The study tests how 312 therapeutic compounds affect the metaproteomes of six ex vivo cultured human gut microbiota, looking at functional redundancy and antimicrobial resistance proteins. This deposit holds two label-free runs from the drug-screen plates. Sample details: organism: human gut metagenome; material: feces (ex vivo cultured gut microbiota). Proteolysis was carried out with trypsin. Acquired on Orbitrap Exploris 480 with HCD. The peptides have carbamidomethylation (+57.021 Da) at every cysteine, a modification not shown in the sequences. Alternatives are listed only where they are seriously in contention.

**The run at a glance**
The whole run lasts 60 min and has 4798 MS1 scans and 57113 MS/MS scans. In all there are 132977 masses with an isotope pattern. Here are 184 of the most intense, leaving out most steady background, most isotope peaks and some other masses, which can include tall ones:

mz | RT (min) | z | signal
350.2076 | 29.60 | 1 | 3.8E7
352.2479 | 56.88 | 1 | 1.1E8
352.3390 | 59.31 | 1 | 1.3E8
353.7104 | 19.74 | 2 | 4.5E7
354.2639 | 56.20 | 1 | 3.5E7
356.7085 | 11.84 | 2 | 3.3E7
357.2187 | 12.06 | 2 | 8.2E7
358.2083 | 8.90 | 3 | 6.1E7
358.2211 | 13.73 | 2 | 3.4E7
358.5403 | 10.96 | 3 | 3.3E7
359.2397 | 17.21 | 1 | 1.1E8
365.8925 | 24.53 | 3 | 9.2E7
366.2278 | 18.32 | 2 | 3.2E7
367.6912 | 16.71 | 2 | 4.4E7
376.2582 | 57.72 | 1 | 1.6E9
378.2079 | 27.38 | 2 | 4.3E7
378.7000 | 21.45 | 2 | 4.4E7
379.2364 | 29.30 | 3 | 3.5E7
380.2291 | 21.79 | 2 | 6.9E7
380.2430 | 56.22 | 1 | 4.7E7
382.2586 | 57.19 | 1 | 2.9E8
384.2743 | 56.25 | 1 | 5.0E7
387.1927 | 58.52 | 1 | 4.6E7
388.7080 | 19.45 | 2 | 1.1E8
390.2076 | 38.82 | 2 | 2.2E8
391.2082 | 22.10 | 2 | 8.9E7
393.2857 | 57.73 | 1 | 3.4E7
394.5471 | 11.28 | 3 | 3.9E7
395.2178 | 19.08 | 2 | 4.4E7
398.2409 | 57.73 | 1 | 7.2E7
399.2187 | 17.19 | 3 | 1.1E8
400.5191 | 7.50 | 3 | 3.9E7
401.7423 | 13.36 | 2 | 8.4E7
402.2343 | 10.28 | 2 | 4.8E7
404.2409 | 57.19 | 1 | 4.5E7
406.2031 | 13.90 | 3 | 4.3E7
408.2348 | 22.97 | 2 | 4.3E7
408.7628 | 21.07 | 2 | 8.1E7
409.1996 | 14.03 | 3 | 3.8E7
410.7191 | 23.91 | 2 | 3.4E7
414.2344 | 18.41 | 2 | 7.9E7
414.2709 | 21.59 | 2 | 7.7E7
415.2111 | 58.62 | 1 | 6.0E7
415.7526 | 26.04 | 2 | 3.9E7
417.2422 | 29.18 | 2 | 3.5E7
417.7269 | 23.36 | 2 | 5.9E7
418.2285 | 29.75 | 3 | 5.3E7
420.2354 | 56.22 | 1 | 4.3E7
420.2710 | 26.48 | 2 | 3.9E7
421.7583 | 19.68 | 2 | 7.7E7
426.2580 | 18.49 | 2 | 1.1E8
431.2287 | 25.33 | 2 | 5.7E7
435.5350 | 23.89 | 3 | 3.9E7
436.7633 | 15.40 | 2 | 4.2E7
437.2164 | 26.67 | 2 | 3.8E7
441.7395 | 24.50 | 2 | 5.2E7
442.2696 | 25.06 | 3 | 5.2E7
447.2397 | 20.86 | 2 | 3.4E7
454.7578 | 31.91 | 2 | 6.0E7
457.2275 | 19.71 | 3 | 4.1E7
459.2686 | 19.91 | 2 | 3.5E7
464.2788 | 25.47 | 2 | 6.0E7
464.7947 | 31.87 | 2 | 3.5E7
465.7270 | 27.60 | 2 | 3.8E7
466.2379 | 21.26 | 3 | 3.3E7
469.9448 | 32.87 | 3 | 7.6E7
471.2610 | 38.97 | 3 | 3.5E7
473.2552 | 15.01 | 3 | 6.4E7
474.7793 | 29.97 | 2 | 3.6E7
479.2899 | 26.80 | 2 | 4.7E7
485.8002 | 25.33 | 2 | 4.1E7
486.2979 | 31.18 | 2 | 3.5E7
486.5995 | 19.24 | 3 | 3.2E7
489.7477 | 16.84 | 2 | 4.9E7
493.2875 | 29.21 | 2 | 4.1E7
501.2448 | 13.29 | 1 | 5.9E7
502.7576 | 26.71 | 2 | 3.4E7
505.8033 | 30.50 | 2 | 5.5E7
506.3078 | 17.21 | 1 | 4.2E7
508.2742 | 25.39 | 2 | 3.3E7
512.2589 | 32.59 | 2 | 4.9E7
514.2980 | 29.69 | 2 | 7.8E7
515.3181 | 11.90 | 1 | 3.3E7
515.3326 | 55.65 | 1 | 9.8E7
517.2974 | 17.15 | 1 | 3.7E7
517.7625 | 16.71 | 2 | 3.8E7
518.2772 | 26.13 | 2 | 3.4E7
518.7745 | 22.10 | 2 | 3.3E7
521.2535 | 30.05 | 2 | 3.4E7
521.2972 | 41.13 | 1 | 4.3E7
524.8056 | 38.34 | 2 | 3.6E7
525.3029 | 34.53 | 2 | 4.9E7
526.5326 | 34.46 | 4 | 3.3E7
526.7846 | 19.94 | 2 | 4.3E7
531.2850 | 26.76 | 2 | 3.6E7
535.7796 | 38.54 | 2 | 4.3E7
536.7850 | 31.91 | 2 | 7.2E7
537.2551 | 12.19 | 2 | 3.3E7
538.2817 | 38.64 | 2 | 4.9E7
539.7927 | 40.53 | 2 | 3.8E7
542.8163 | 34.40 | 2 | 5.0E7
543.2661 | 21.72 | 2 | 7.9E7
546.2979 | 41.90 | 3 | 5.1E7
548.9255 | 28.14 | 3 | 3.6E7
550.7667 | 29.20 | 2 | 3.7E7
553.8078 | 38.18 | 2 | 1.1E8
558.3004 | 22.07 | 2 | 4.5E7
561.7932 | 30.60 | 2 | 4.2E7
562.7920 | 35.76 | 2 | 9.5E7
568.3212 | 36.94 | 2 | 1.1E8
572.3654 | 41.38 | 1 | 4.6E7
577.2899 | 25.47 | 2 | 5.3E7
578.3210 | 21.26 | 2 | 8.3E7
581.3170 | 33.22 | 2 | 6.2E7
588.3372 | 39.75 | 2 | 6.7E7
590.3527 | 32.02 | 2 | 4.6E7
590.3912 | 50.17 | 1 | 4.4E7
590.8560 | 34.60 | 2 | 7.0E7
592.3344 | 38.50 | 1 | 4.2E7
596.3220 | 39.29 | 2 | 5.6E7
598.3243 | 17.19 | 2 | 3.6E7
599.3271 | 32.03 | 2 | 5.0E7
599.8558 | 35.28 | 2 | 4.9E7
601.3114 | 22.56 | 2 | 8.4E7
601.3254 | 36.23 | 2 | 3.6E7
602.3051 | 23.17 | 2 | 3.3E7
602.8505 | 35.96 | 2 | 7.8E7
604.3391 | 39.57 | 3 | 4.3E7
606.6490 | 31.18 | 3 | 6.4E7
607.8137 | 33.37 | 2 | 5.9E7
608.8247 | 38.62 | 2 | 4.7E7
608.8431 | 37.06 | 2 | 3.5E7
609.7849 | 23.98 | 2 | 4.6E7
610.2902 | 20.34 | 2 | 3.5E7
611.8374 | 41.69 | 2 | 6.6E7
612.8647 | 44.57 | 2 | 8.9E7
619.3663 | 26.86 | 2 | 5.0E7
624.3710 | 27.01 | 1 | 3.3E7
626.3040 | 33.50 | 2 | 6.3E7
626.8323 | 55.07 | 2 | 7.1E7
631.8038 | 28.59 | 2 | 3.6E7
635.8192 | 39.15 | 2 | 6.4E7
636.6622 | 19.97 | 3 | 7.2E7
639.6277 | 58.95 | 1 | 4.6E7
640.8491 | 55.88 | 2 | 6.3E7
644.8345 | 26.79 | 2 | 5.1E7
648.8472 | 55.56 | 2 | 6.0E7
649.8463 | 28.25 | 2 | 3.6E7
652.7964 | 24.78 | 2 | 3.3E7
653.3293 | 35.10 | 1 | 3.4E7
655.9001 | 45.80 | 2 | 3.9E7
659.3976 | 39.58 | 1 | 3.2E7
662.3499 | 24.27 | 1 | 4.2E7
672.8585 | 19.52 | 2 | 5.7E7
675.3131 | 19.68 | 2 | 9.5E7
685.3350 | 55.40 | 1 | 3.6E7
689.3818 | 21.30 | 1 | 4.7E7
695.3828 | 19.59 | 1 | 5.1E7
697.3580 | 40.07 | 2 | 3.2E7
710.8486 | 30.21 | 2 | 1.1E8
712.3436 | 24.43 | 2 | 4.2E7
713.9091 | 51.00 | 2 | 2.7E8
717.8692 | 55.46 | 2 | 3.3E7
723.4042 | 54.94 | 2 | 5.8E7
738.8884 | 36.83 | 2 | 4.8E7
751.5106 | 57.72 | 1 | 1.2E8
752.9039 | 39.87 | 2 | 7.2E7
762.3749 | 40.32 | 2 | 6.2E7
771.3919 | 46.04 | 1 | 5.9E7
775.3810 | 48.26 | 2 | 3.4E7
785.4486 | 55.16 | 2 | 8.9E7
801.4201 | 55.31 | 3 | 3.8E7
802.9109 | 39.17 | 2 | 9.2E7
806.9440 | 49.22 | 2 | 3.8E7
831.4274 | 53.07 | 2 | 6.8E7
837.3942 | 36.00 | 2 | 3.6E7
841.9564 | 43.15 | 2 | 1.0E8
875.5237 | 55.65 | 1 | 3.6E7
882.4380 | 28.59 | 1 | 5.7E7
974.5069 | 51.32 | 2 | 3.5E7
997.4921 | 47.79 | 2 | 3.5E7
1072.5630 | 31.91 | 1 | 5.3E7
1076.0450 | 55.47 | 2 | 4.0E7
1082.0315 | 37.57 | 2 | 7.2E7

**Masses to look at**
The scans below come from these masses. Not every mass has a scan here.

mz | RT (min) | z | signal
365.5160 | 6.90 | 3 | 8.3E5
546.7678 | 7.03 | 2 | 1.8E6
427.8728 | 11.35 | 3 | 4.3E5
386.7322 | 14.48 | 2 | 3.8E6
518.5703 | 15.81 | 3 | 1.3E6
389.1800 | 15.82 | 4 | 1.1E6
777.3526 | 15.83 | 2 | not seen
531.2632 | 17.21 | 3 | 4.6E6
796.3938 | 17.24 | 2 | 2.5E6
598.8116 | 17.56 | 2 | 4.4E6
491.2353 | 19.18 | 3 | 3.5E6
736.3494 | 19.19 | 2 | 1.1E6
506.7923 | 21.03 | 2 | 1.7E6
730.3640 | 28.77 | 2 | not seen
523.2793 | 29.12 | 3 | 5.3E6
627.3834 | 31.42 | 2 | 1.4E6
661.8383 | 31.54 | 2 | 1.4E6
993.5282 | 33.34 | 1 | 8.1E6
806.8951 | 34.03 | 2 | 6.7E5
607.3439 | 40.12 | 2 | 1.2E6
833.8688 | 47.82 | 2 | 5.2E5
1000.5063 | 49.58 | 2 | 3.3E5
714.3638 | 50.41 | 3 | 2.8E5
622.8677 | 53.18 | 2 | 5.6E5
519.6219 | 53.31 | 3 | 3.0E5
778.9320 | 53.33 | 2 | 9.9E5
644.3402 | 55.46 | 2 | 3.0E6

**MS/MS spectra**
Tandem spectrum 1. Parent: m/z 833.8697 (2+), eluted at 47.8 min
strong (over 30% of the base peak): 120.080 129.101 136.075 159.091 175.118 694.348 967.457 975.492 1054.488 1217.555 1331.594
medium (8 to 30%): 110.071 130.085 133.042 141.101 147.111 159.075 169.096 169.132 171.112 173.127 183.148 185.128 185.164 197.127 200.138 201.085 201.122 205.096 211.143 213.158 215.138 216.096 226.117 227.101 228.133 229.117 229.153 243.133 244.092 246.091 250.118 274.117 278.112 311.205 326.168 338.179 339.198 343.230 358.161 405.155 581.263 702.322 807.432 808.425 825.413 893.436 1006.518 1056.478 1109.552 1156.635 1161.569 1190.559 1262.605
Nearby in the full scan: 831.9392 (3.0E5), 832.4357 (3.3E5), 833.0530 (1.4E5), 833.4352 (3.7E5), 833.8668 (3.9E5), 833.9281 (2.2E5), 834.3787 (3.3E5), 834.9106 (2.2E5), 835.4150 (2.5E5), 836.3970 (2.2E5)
Suggested sequence: FGMNYSCLLNEYR
How sure: secure
Assignments: {"1054.488": "y8", "136.075": "Y immonium", "120.080": "F immonium", "967.457": "y7", "694.348": "y5", "1217.555": "y9", "1331.594": "y10", "175.118": "y1", "581.263": "y4", "205.096": "b2", "338.179": "y2", "807.432": "y6", "216.096": "internal-NE-CO", "228.133": "internal-LN", "246.091": "internal-MN", "250.118": "internal-NY-CO", "200.138": "internal-LN-CO", "278.112": "internal-NY", "244.092": "internal-NE", "133.042": "C(cam) immonium"}

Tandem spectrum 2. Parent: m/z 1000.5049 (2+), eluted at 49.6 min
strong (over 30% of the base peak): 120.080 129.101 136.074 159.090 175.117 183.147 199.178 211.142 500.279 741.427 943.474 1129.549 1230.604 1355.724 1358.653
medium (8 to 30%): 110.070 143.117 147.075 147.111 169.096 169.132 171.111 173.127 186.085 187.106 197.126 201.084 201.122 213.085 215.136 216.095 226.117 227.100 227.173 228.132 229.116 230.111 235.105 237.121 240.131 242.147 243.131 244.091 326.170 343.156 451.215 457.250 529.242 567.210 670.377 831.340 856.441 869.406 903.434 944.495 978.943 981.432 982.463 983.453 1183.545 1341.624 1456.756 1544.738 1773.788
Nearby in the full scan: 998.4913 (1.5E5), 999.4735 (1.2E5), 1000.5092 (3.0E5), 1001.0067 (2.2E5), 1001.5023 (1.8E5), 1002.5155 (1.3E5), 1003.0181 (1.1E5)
Suggested sequence: LLDGGWQTWSDAGLPVER
How sure: probable
Assignments: {"1230.604": "y11", "500.279": "y4", "943.474": "y9", "159.090": "W immonium", "1129.549": "y10", "199.178": "a2", "1358.653": "y12", "175.117": "y1", "741.427": "y7", "670.377": "y6", "227.173": "b2", "856.441": "y8", "1341.624": "y12-NH3", "343.156": "internal-LDGG", "244.091": "internal-DAG", "1544.738": "y13", "242.147": "internal-AGL", "1773.788": "y16", "326.170": "internal-PVE"}

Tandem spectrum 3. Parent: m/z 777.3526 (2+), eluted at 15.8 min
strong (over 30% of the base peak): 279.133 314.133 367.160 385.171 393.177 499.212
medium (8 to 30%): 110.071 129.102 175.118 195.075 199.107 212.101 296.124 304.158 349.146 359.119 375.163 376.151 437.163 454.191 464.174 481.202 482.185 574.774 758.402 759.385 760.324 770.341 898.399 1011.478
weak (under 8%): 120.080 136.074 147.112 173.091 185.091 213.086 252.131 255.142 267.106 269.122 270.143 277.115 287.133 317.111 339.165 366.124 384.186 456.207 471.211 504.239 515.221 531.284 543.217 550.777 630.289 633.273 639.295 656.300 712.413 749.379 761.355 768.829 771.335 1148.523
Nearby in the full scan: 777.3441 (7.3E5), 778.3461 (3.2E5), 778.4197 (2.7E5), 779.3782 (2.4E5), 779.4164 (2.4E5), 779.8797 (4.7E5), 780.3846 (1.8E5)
Suggested sequence: FEEHLQHEAEER
How sure: secure
Assignments: {"898.399": "y7", "175.118": "y1", "110.071": "H immonium", "770.341": "y6", "1011.478": "y8", "574.774": "y9²⁺", "304.158": "y2", "543.217": "b4", "656.300": "b5", "639.295": "y10²⁺", "630.289": "y10-H2O²⁺", "287.133": "y2-NH3", "120.080": "F immonium", "1148.523": "y9", "633.273": "y5", "768.829": "prec-NH3²⁺", "515.221": "a4", "504.239": "y4", "277.115": "b2"}

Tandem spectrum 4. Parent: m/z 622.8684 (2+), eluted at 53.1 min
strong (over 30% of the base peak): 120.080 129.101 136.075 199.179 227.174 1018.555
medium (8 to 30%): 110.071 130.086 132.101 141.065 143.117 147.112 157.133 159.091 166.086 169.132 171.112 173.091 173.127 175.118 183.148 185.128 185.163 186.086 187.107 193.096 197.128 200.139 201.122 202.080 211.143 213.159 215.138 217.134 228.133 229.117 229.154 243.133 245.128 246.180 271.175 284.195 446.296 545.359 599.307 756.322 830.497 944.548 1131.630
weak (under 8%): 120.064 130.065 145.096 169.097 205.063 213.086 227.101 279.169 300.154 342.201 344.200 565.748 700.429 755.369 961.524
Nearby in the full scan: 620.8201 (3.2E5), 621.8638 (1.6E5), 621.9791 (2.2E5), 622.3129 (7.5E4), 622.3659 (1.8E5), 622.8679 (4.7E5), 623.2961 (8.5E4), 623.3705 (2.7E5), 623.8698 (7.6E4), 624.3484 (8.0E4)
Suggested sequence: unidentified

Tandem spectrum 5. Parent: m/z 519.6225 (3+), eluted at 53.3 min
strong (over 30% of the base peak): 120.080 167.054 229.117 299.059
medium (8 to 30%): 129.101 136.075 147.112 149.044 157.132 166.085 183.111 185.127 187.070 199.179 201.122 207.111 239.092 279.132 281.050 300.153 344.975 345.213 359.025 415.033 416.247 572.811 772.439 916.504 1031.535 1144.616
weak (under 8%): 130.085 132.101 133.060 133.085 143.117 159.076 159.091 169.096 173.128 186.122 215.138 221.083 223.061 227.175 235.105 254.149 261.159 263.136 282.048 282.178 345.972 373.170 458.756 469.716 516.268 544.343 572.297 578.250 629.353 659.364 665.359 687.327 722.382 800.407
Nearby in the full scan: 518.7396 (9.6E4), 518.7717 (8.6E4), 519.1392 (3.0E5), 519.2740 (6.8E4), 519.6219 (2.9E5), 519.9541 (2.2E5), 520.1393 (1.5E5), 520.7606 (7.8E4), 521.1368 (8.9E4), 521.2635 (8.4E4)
Suggested sequence: IDAILDGSIDKAPTK
How sure: secure
Assignments: {"229.117": "b2", "300.153": "b3", "201.122": "a2", "1031.535": "y10", "129.101": "y1-H2O", "572.811": "y11²⁺", "1144.616": "y11", "345.213": "y3", "916.504": "y9", "147.112": "y1", "416.247": "y4", "659.364": "y6", "458.756": "y9²⁺", "516.268": "y10²⁺", "544.343": "y5", "130.085": "y1-NH3", "373.170": "internal-LDGS", "629.353": "y12²⁺", "722.382": "y14²⁺"}

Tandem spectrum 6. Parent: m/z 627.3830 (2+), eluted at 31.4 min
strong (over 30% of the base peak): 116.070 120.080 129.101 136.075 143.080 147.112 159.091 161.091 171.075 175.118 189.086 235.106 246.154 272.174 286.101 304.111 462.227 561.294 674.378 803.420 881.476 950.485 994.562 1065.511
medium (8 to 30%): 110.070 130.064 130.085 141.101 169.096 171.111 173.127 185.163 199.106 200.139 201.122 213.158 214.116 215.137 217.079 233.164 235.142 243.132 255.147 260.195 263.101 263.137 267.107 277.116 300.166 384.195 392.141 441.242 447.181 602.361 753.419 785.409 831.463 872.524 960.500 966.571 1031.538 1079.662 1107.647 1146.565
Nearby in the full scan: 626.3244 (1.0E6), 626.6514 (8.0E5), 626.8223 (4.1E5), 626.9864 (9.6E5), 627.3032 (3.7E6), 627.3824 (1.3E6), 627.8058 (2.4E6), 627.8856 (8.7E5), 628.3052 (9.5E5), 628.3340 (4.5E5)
Suggested sequence: DTVRPALQLIK
How sure: favoured
Assignments: {"129.101": "y1-H2O", "147.112": "y1", "881.476": "b8", "994.562": "b9", "189.086": "a2", "966.571": "a9", "130.085": "y1-NH3", "260.195": "y2", "753.419": "b7", "217.079": "b2", "441.242": "b8²⁺", "1107.647": "b10"}

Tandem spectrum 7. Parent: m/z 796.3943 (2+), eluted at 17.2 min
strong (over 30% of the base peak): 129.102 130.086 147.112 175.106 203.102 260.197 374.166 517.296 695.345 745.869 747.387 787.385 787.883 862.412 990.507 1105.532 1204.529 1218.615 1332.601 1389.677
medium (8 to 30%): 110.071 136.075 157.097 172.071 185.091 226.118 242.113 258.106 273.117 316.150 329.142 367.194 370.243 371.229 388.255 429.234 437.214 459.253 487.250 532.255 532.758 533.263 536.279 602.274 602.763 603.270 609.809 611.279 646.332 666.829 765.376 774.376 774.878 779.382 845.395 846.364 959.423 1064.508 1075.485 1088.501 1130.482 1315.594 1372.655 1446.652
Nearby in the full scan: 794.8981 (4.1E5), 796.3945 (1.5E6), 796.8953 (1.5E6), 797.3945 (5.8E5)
Suggested sequence: TTGNLDKDTEEQLK
How sure: secure
Assignments: {"147.112": "y1", "1105.532": "y9", "129.102": "y1-H2O", "130.086": "y1-NH3", "203.102": "b2", "175.106": "a2", "695.345": "y12²⁺", "862.412": "y7", "260.197": "y2", "990.507": "y8", "787.883": "prec-NH3²⁺", "745.869": "y13²⁺", "374.166": "b4", "747.387": "y6", "1204.529": "b11", "1218.615": "y10", "1332.601": "b12", "517.296": "y4", "787.385": "prec-H2O²⁺", "1389.677": "y12", "845.395": "b8", "242.113": "b3-H2O", "1075.485": "b10", "487.250": "b5", "388.255": "y3", "172.071": "internal-GN", "666.829": "y11²⁺", "185.091": "b2-H2O", "602.274": "b6", "603.270": "b11²⁺ isotope", "1372.655": "y12-NH3", "459.253": "a5", "1088.501": "y9-NH3", "273.117": "internal-TGN", "370.243": "y3-H2O", "371.229": "y3-NH3", "258.106": "internal-EQ", "602.763": "b11²⁺", "609.809": "y10²⁺", "646.332": "y5"}

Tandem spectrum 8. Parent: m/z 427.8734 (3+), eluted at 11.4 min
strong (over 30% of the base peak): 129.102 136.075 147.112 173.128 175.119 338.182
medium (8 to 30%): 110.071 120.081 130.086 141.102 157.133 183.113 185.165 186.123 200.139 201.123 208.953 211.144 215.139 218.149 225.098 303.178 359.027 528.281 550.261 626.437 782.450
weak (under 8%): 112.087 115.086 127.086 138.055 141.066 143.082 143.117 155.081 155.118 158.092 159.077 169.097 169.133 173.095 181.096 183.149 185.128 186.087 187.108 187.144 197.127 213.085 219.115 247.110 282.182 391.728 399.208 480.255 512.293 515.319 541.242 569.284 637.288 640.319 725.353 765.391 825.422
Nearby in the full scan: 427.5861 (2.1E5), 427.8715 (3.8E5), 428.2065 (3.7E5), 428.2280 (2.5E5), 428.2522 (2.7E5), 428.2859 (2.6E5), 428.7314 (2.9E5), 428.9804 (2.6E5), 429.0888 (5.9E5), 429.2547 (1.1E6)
Suggested sequence: SIDSNSKPDYR
How sure: secure
Assignments: {"173.128": "a2", "136.075": "Y immonium", "338.182": "y2", "175.119": "y1", "550.261": "y4", "201.123": "b2", "183.113": "b2-H2O", "158.092": "y1-NH3", "112.087": "R-NH3 immonium", "765.391": "y6"}

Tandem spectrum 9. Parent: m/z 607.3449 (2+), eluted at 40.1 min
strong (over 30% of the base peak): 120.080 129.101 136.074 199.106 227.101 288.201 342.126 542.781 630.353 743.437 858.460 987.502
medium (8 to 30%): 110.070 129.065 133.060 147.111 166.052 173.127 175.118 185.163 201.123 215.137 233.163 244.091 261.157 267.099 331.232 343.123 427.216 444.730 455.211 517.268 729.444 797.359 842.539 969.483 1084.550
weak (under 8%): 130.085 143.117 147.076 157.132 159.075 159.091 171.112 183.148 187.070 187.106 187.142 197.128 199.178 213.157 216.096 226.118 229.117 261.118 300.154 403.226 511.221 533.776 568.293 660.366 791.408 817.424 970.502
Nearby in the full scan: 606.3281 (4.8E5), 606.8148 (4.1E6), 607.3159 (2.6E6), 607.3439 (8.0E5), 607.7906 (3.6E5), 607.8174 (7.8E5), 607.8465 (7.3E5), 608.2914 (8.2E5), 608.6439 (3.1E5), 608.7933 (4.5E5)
Suggested sequence: GADQLDALVAIK
How sure: favoured
Assignments: {"129.101": "y1-H2O", "129.065": "b2", "147.111": "y1", "244.091": "b3", "729.444": "y7", "331.232": "y3", "216.096": "a3", "130.085": "y1-NH3"}

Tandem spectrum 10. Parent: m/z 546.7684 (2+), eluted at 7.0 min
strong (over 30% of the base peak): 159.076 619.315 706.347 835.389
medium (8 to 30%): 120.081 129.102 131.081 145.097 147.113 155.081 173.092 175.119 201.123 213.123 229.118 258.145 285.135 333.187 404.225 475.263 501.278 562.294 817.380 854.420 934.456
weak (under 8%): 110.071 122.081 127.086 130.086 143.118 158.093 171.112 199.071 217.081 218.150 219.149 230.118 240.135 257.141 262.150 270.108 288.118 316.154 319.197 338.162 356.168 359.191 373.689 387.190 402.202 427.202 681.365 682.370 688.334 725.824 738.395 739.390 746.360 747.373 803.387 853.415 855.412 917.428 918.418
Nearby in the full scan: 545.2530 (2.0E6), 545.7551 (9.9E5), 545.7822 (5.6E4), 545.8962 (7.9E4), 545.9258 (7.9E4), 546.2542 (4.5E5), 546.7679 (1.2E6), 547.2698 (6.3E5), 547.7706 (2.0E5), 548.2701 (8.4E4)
Suggested sequence: SAVESGSAAASR
How sure: secure
Assignments: {"706.347": "y8", "835.389": "y9", "159.076": "b2", "619.315": "y7", "131.081": "a2", "258.145": "b3", "229.118": "internal-VE", "201.123": "internal-VE-CO", "817.380": "y9-H2O", "934.456": "y10", "175.119": "y1", "404.225": "y4", "475.263": "y5", "562.294": "y6", "333.187": "y3", "918.418": "b11", "143.118": "internal-AV-CO", "387.190": "b4", "688.334": "y8-H2O", "217.081": "internal-ES", "199.071": "internal-ES-H2O", "171.112": "internal-AV", "262.150": "y2", "240.135": "b3-H2O", "359.191": "a4", "158.093": "y1-NH3", "917.428": "y10-NH3"}

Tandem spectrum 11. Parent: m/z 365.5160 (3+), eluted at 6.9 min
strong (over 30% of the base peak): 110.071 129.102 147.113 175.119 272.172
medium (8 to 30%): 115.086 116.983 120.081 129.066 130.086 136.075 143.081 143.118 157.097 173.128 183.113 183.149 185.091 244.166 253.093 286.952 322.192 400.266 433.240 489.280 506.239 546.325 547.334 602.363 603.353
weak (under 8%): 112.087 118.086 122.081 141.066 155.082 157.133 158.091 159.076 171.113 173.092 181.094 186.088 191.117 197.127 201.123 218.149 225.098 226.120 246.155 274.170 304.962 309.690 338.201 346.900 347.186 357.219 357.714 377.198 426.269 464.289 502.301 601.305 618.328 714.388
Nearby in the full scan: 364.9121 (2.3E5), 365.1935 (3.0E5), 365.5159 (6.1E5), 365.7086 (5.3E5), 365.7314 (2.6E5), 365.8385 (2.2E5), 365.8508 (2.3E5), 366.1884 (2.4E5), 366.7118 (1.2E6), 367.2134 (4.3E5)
Suggested sequence: GADHINNTPR
How sure: probable
Assignments: {"110.071": "H immonium", "175.119": "y1", "272.172": "y2", "129.066": "b2", "158.091": "y1-NH3", "112.087": "R-NH3 immonium", "714.388": "y6", "601.305": "y5"}

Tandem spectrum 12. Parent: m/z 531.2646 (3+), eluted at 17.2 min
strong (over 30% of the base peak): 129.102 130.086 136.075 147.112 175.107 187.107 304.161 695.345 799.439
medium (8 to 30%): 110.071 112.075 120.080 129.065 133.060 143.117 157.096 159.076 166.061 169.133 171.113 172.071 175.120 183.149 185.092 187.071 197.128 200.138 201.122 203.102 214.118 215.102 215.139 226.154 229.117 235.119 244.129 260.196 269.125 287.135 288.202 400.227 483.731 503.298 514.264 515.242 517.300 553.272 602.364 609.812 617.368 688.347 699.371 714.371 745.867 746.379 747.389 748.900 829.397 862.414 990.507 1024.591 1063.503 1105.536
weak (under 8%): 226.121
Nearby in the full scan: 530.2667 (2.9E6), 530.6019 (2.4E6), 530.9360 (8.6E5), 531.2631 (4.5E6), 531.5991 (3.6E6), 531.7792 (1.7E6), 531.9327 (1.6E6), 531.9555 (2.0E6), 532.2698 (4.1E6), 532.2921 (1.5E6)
The same neutral mass as scan 7, at another charge and at about the same time. Recurring here: that scan's y4, y6, y7, y8, y9, y10²⁺, y12²⁺ and y13²⁺.
Suggested sequence: TTGNLDKDTEEQLK
How sure: secure
Assignments: {"129.102": "y1-H2O", "130.086": "y1-NH3", "147.112": "y1", "175.107": "a2", "695.345": "y12²⁺", "203.102": "b2", "862.414": "y7", "1105.536": "y9", "747.389": "y6", "745.867": "y13²⁺", "260.196": "y2", "185.092": "b2-H2O", "990.507": "y8", "517.300": "y4", "553.272": "y9²⁺", "609.812": "y10²⁺"}

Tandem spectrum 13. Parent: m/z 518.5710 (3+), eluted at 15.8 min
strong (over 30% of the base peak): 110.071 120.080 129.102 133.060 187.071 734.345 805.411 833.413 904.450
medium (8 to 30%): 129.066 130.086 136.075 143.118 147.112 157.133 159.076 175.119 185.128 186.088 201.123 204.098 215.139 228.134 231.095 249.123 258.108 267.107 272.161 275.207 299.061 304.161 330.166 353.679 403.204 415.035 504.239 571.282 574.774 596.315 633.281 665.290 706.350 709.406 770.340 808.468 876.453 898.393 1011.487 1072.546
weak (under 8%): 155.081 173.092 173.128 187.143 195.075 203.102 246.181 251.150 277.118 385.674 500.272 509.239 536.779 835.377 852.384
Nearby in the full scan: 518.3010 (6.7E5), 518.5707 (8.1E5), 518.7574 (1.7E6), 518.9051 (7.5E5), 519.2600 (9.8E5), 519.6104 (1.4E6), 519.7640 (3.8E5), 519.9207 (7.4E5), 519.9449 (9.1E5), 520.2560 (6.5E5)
Same neutral mass as scan 3, in a different charge state and at about the same time. The peaks in common include scan 3's y1, y2, y4, y5, y6, y7, y8 and y9²⁺.
Suggested sequence: FEEHLQHEAEER
How sure: secure
Assignments: {"120.080": "F immonium", "110.071": "H immonium", "175.119": "y1", "249.123": "a2", "504.239": "y4", "633.281": "y5", "770.340": "y6", "304.161": "y2", "898.393": "y7", "1011.487": "y8", "574.774": "y9²⁺", "277.118": "b2", "385.674": "y6²⁺"}

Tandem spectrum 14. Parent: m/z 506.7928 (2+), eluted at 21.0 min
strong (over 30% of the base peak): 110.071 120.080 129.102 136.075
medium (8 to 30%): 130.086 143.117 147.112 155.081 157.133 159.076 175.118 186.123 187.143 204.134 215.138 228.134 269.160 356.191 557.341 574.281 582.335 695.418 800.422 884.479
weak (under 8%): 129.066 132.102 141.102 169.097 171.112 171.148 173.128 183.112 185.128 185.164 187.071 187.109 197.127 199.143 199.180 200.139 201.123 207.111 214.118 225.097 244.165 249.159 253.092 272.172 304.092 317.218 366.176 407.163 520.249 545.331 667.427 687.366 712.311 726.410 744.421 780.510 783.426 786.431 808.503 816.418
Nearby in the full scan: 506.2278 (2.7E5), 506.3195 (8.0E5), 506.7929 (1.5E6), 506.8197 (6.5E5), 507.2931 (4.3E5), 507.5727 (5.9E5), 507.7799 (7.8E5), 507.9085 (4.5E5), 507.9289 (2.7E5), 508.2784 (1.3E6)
Suggested sequence: KTGGVTISHL
How sure: probable
Assignments: {"110.071": "H immonium", "269.160": "y2", "884.479": "y9", "356.191": "y3", "783.426": "y8", "744.421": "b8", "726.410": "y7", "132.102": "y1"}

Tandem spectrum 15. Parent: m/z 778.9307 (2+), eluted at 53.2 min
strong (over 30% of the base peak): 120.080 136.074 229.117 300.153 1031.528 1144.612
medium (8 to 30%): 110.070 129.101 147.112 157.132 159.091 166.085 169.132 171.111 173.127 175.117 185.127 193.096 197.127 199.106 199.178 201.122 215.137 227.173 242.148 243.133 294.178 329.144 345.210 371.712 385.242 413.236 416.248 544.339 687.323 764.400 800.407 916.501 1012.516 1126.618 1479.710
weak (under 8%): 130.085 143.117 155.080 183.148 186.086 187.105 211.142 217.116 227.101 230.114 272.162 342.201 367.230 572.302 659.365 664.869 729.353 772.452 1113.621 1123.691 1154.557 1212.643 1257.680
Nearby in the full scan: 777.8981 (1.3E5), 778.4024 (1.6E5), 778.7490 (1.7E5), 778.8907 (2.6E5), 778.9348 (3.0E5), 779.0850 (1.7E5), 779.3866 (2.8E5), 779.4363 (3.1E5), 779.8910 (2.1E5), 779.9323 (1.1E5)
The same neutral mass as scan 5, at another charge and at about the same time. Recurring here: that scan's y1, y3, y4, y5, y6, y9, y10 and y11.
Suggested sequence: IDAILDGSIDKAPTK
How sure: secure
Assignments: {"300.153": "b3", "1144.612": "y11", "1031.528": "y10", "229.117": "b2", "916.501": "y9", "129.101": "y1-H2O", "413.236": "b4", "201.122": "a2", "385.242": "a4", "345.210": "y3", "157.132": "internal-AI-CO", "185.127": "internal-AI", "147.112": "y1", "199.106": "internal-PT", "544.339": "y5", "416.248": "y4", "199.178": "internal-IL-CO", "171.111": "internal-PT-CO", "227.173": "internal-IL", "130.085": "y1-NH3", "664.869": "y13²⁺", "342.201": "internal-ILD", "659.365": "y6", "772.452": "y7", "272.162": "a3", "1212.643": "b12"}

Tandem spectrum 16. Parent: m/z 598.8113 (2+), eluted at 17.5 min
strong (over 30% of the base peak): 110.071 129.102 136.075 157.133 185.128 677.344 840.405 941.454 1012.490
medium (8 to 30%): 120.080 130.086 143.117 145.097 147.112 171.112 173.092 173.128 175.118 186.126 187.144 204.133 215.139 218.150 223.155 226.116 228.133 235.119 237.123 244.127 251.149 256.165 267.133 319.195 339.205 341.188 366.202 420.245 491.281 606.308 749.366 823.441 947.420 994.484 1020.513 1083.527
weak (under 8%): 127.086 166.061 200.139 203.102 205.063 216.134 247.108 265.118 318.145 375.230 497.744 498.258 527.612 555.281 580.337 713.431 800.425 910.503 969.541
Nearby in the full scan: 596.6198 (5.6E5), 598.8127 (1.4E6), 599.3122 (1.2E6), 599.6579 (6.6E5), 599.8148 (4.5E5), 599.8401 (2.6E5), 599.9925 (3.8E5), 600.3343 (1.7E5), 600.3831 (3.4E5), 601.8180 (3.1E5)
Suggested sequence: LAATYADATTAK
How sure: secure
Assignments: {"129.102": "y1-H2O", "185.128": "b2", "157.133": "a2", "136.075": "Y immonium", "677.344": "y7", "840.405": "y8", "1012.490": "y10", "941.454": "y9", "147.112": "y1", "606.308": "y6", "256.165": "b3", "173.092": "internal-AT", "491.281": "y5", "1083.527": "y11", "319.195": "y3", "420.245": "y4", "130.086": "y1-NH3", "145.097": "internal-AT-CO", "339.205": "b4-H2O", "237.123": "internal-TY-CO", "994.484": "y10-H2O", "226.116": "internal-AAT-H2O", "244.127": "internal-AAT", "218.150": "y2", "265.118": "internal-TY", "203.102": "internal-TT", "247.108": "internal-TY-H2O", "200.139": "y2-H2O", "497.744": "y10-H2O²⁺"}

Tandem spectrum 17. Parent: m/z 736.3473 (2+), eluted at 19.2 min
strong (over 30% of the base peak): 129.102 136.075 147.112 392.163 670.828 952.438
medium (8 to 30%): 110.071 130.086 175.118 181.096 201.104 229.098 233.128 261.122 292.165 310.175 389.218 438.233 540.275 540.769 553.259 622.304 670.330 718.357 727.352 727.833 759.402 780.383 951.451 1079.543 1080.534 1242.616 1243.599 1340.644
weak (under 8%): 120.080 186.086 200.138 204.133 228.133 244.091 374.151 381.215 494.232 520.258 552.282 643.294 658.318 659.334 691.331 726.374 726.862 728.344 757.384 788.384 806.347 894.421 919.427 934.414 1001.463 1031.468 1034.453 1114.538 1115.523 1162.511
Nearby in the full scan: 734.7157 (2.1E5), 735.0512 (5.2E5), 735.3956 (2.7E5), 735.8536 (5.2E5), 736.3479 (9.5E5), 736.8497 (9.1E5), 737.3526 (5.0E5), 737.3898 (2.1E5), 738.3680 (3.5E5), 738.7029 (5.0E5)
Suggested sequence: MPYKGDNIN(deam)GAYK
How sure: secure
Assignments: {"129.102": "y1-H2O", "136.075": "Y immonium", "952.438": "y9", "147.112": "y1", "670.828": "y12²⁺", "392.163": "b3", "1080.534": "y10", "310.175": "y2", "553.259": "y5", "438.233": "y4", "201.104": "a2", "1243.599": "y11", "233.128": "internal-PY-CO", "540.769": "y10²⁺", "130.086": "y1-NH3", "261.122": "internal-PY", "229.098": "b2", "622.304": "y11²⁺", "292.165": "y2-H2O", "389.218": "internal-PYK", "780.383": "y7", "1340.644": "y12", "727.833": "prec-NH3²⁺", "727.352": "prec-H2O²⁺", "520.258": "b4", "934.414": "y9-H2O", "381.215": "y3", "1162.511": "b11", "806.347": "b7", "919.427": "b8", "244.091": "internal-N(deam)GA", "1034.453": "b9", "200.138": "internal-NI-CO", "228.133": "internal-NI", "374.151": "b3-H2O"}

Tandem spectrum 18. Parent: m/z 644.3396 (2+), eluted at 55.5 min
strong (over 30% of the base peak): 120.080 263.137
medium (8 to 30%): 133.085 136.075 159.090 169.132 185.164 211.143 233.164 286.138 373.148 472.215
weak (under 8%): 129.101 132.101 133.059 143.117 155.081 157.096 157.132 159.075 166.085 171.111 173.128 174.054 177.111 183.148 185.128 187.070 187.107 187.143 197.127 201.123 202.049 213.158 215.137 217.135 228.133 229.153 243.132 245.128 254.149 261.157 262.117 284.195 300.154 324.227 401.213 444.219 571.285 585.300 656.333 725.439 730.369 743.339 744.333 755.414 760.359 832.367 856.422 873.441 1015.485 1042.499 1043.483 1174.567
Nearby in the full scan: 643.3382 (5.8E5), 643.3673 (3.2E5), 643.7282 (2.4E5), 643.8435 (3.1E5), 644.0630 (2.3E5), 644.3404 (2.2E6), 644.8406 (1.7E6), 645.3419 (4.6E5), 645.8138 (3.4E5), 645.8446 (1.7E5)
Suggested sequence: VGEWVLAVGNPF
How sure: secure
Assignments: {"263.137": "y2", "120.080": "F immonium", "159.090": "W immonium", "373.148": "internal-GEW", "472.215": "b4", "286.138": "b3", "166.085": "y1", "157.096": "b2", "129.101": "a2", "444.219": "a4", "284.195": "internal-VLA", "228.133": "internal-AVG", "571.285": "b5", "245.128": "y2-H2O"}

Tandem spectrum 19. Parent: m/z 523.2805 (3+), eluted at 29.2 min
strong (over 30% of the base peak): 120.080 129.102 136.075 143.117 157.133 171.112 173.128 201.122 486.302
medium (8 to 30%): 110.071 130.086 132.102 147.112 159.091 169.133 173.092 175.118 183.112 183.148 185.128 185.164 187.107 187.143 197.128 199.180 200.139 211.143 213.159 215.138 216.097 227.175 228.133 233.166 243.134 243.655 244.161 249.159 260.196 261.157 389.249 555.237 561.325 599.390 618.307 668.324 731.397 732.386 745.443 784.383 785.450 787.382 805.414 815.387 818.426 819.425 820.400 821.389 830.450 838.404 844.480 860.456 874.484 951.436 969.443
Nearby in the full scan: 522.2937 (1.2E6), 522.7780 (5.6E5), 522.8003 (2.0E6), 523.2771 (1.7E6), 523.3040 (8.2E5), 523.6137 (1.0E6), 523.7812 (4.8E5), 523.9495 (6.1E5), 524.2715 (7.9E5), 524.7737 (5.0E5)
Suggested sequence: VIGGHGDTTMIPLTR
How sure: probable
Assignments: {"486.302": "y4", "175.118": "y1", "110.071": "H immonium", "185.164": "a2", "243.655": "y4²⁺", "820.400": "b9-H2O", "228.133": "internal-IGG", "838.404": "b9", "389.249": "y3", "969.443": "b10", "599.390": "y5", "213.159": "b2", "951.436": "b10-H2O"}

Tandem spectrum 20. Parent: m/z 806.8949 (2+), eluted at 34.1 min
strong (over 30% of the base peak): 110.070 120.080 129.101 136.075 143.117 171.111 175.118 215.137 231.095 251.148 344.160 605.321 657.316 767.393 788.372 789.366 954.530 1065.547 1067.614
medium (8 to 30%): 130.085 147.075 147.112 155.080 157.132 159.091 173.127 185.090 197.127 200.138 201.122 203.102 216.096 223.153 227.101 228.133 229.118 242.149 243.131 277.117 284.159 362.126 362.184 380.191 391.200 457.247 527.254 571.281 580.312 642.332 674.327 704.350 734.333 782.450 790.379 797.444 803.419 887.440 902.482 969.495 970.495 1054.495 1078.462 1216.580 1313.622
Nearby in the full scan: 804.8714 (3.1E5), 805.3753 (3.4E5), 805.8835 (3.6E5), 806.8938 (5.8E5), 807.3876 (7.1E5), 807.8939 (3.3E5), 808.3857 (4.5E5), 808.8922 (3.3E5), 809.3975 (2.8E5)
Suggested sequence: TEMWYVVDADKGAK
How sure: favoured
Assignments: {"129.101": "y1-H2O", "136.075": "Y immonium", "231.095": "b2", "1065.547": "y10", "902.482": "y9", "803.419": "y8", "201.122": "y2-NH3", "159.091": "W immonium", "147.112": "y1", "203.102": "a2", "704.350": "y7", "200.138": "y2-H2O", "130.085": "y1-NH3"}

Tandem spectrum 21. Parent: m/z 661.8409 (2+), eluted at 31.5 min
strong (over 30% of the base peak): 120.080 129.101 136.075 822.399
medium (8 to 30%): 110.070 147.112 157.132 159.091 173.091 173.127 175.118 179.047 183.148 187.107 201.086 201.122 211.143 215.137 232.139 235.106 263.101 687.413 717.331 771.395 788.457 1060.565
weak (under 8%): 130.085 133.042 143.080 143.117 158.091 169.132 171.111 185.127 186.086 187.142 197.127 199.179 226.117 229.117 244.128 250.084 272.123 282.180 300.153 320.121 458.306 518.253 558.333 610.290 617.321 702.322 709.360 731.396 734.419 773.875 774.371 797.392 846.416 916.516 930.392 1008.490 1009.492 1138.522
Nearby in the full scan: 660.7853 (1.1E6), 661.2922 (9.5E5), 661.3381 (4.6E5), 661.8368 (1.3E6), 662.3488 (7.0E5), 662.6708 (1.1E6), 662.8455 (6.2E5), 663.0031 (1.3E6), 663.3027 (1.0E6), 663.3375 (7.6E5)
Suggested sequence: DFGSQTTQLIGR
How sure: secure
Assignments: {"120.080": "F immonium", "235.106": "a2", "175.118": "y1", "788.457": "y7", "1060.565": "y10", "232.139": "y2", "263.101": "b2", "687.413": "y6", "916.516": "y8", "320.121": "b3", "158.091": "y1-NH3", "458.306": "y4"}

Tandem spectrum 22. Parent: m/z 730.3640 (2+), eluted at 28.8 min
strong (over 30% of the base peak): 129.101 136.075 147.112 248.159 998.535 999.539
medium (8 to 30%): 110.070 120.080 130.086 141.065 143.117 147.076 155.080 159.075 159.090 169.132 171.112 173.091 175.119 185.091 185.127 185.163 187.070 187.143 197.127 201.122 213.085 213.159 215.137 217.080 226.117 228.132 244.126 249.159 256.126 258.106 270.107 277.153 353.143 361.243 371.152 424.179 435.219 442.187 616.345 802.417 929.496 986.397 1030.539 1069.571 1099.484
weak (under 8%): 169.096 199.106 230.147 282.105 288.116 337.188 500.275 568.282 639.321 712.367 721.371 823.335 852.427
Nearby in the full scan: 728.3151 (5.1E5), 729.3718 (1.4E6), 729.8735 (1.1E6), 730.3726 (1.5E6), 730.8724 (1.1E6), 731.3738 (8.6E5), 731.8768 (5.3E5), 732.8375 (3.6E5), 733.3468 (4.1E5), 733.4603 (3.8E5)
Suggested sequence: GEDKTEYYLLTK
How sure: probable
Assignments: {"129.101": "y1-H2O", "136.075": "Y immonium", "147.112": "y1", "248.159": "y2", "1030.539": "y8", "187.070": "b2", "159.075": "a2", "130.086": "y1-NH3", "1099.484": "b9", "986.397": "b8", "361.243": "y3", "929.496": "y7", "823.335": "b7", "230.147": "y2-H2O"}

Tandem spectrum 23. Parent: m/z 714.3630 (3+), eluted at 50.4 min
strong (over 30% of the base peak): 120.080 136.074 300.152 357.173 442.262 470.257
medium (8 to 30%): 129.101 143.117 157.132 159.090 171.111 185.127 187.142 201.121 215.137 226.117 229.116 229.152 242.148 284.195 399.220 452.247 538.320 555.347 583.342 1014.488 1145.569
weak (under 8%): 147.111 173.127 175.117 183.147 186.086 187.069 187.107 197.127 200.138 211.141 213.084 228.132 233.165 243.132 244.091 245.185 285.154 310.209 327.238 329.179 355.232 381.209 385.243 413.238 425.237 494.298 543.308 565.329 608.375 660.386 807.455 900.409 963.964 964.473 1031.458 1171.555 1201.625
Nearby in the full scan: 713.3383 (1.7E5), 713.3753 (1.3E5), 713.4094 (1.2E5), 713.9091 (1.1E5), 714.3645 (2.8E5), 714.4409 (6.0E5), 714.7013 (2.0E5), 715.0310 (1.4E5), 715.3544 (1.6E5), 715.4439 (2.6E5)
Suggested sequence: ITINDRDIDN(deam)YFGLETLK
How sure: favoured
Not ruled out: ITIN(deam)DRDIDNYFGLETLK, outside chance
Assignments under the best match: {"120.080": "F immonium", "136.074": "Y immonium", "300.152": "internal-GLE", "442.262": "b4", "129.101": "y1-H2O", "187.142": "a2", "215.137": "b2", "1014.488": "y17²⁺", "197.127": "b2-H2O", "329.179": "internal-TIN", "147.111": "y1", "425.237": "b4-NH3", "964.473": "y16²⁺ isotope", "660.386": "y6", "807.455": "y7", "1171.555": "b10", "310.209": "b3-H2O", "963.964": "y16²⁺"}

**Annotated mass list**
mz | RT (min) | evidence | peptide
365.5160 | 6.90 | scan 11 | GADHINNTPR
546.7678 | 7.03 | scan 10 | SAVESGSAAASR
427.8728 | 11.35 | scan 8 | SIDSNSKPDYR
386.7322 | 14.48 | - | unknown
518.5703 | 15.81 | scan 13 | FEEHLQHEAEER
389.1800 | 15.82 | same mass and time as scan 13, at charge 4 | FEEHLQHEAEER
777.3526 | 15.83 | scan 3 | FEEHLQHEAEER
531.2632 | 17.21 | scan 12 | TTGNLDKDTEEQLK
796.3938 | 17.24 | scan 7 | TTGNLDKDTEEQLK
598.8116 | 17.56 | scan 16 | LAATYADATTAK
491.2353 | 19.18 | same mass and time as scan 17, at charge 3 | MPYKGDNIN(deam)GAYK
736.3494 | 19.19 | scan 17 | MPYKGDNIN(deam)GAYK
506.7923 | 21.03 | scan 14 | KTGGVTISHL
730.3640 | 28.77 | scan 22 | GEDKTEYYLLTK
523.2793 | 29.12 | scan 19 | VIGGHGDTTMIPLTR
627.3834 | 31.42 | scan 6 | DTVRPALQLIK (uncertain)
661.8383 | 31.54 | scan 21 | DFGSQTTQLIGR
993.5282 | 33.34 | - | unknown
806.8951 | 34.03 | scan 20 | TEMWYVVDADKGAK (uncertain)
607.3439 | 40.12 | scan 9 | GADQLDALVAIK (uncertain)
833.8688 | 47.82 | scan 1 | FGMNYSCLLNEYR
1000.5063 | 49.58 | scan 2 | LLDGGWQTWSDAGLPVER
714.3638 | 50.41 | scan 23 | ITINDRDIDN(deam)YFGLETLK (site uncertain)
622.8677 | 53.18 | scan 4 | unknown
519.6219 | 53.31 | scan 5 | IDAILDGSIDKAPTK
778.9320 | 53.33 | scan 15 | IDAILDGSIDKAPTK
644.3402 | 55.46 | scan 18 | VGEWVLAVGNPF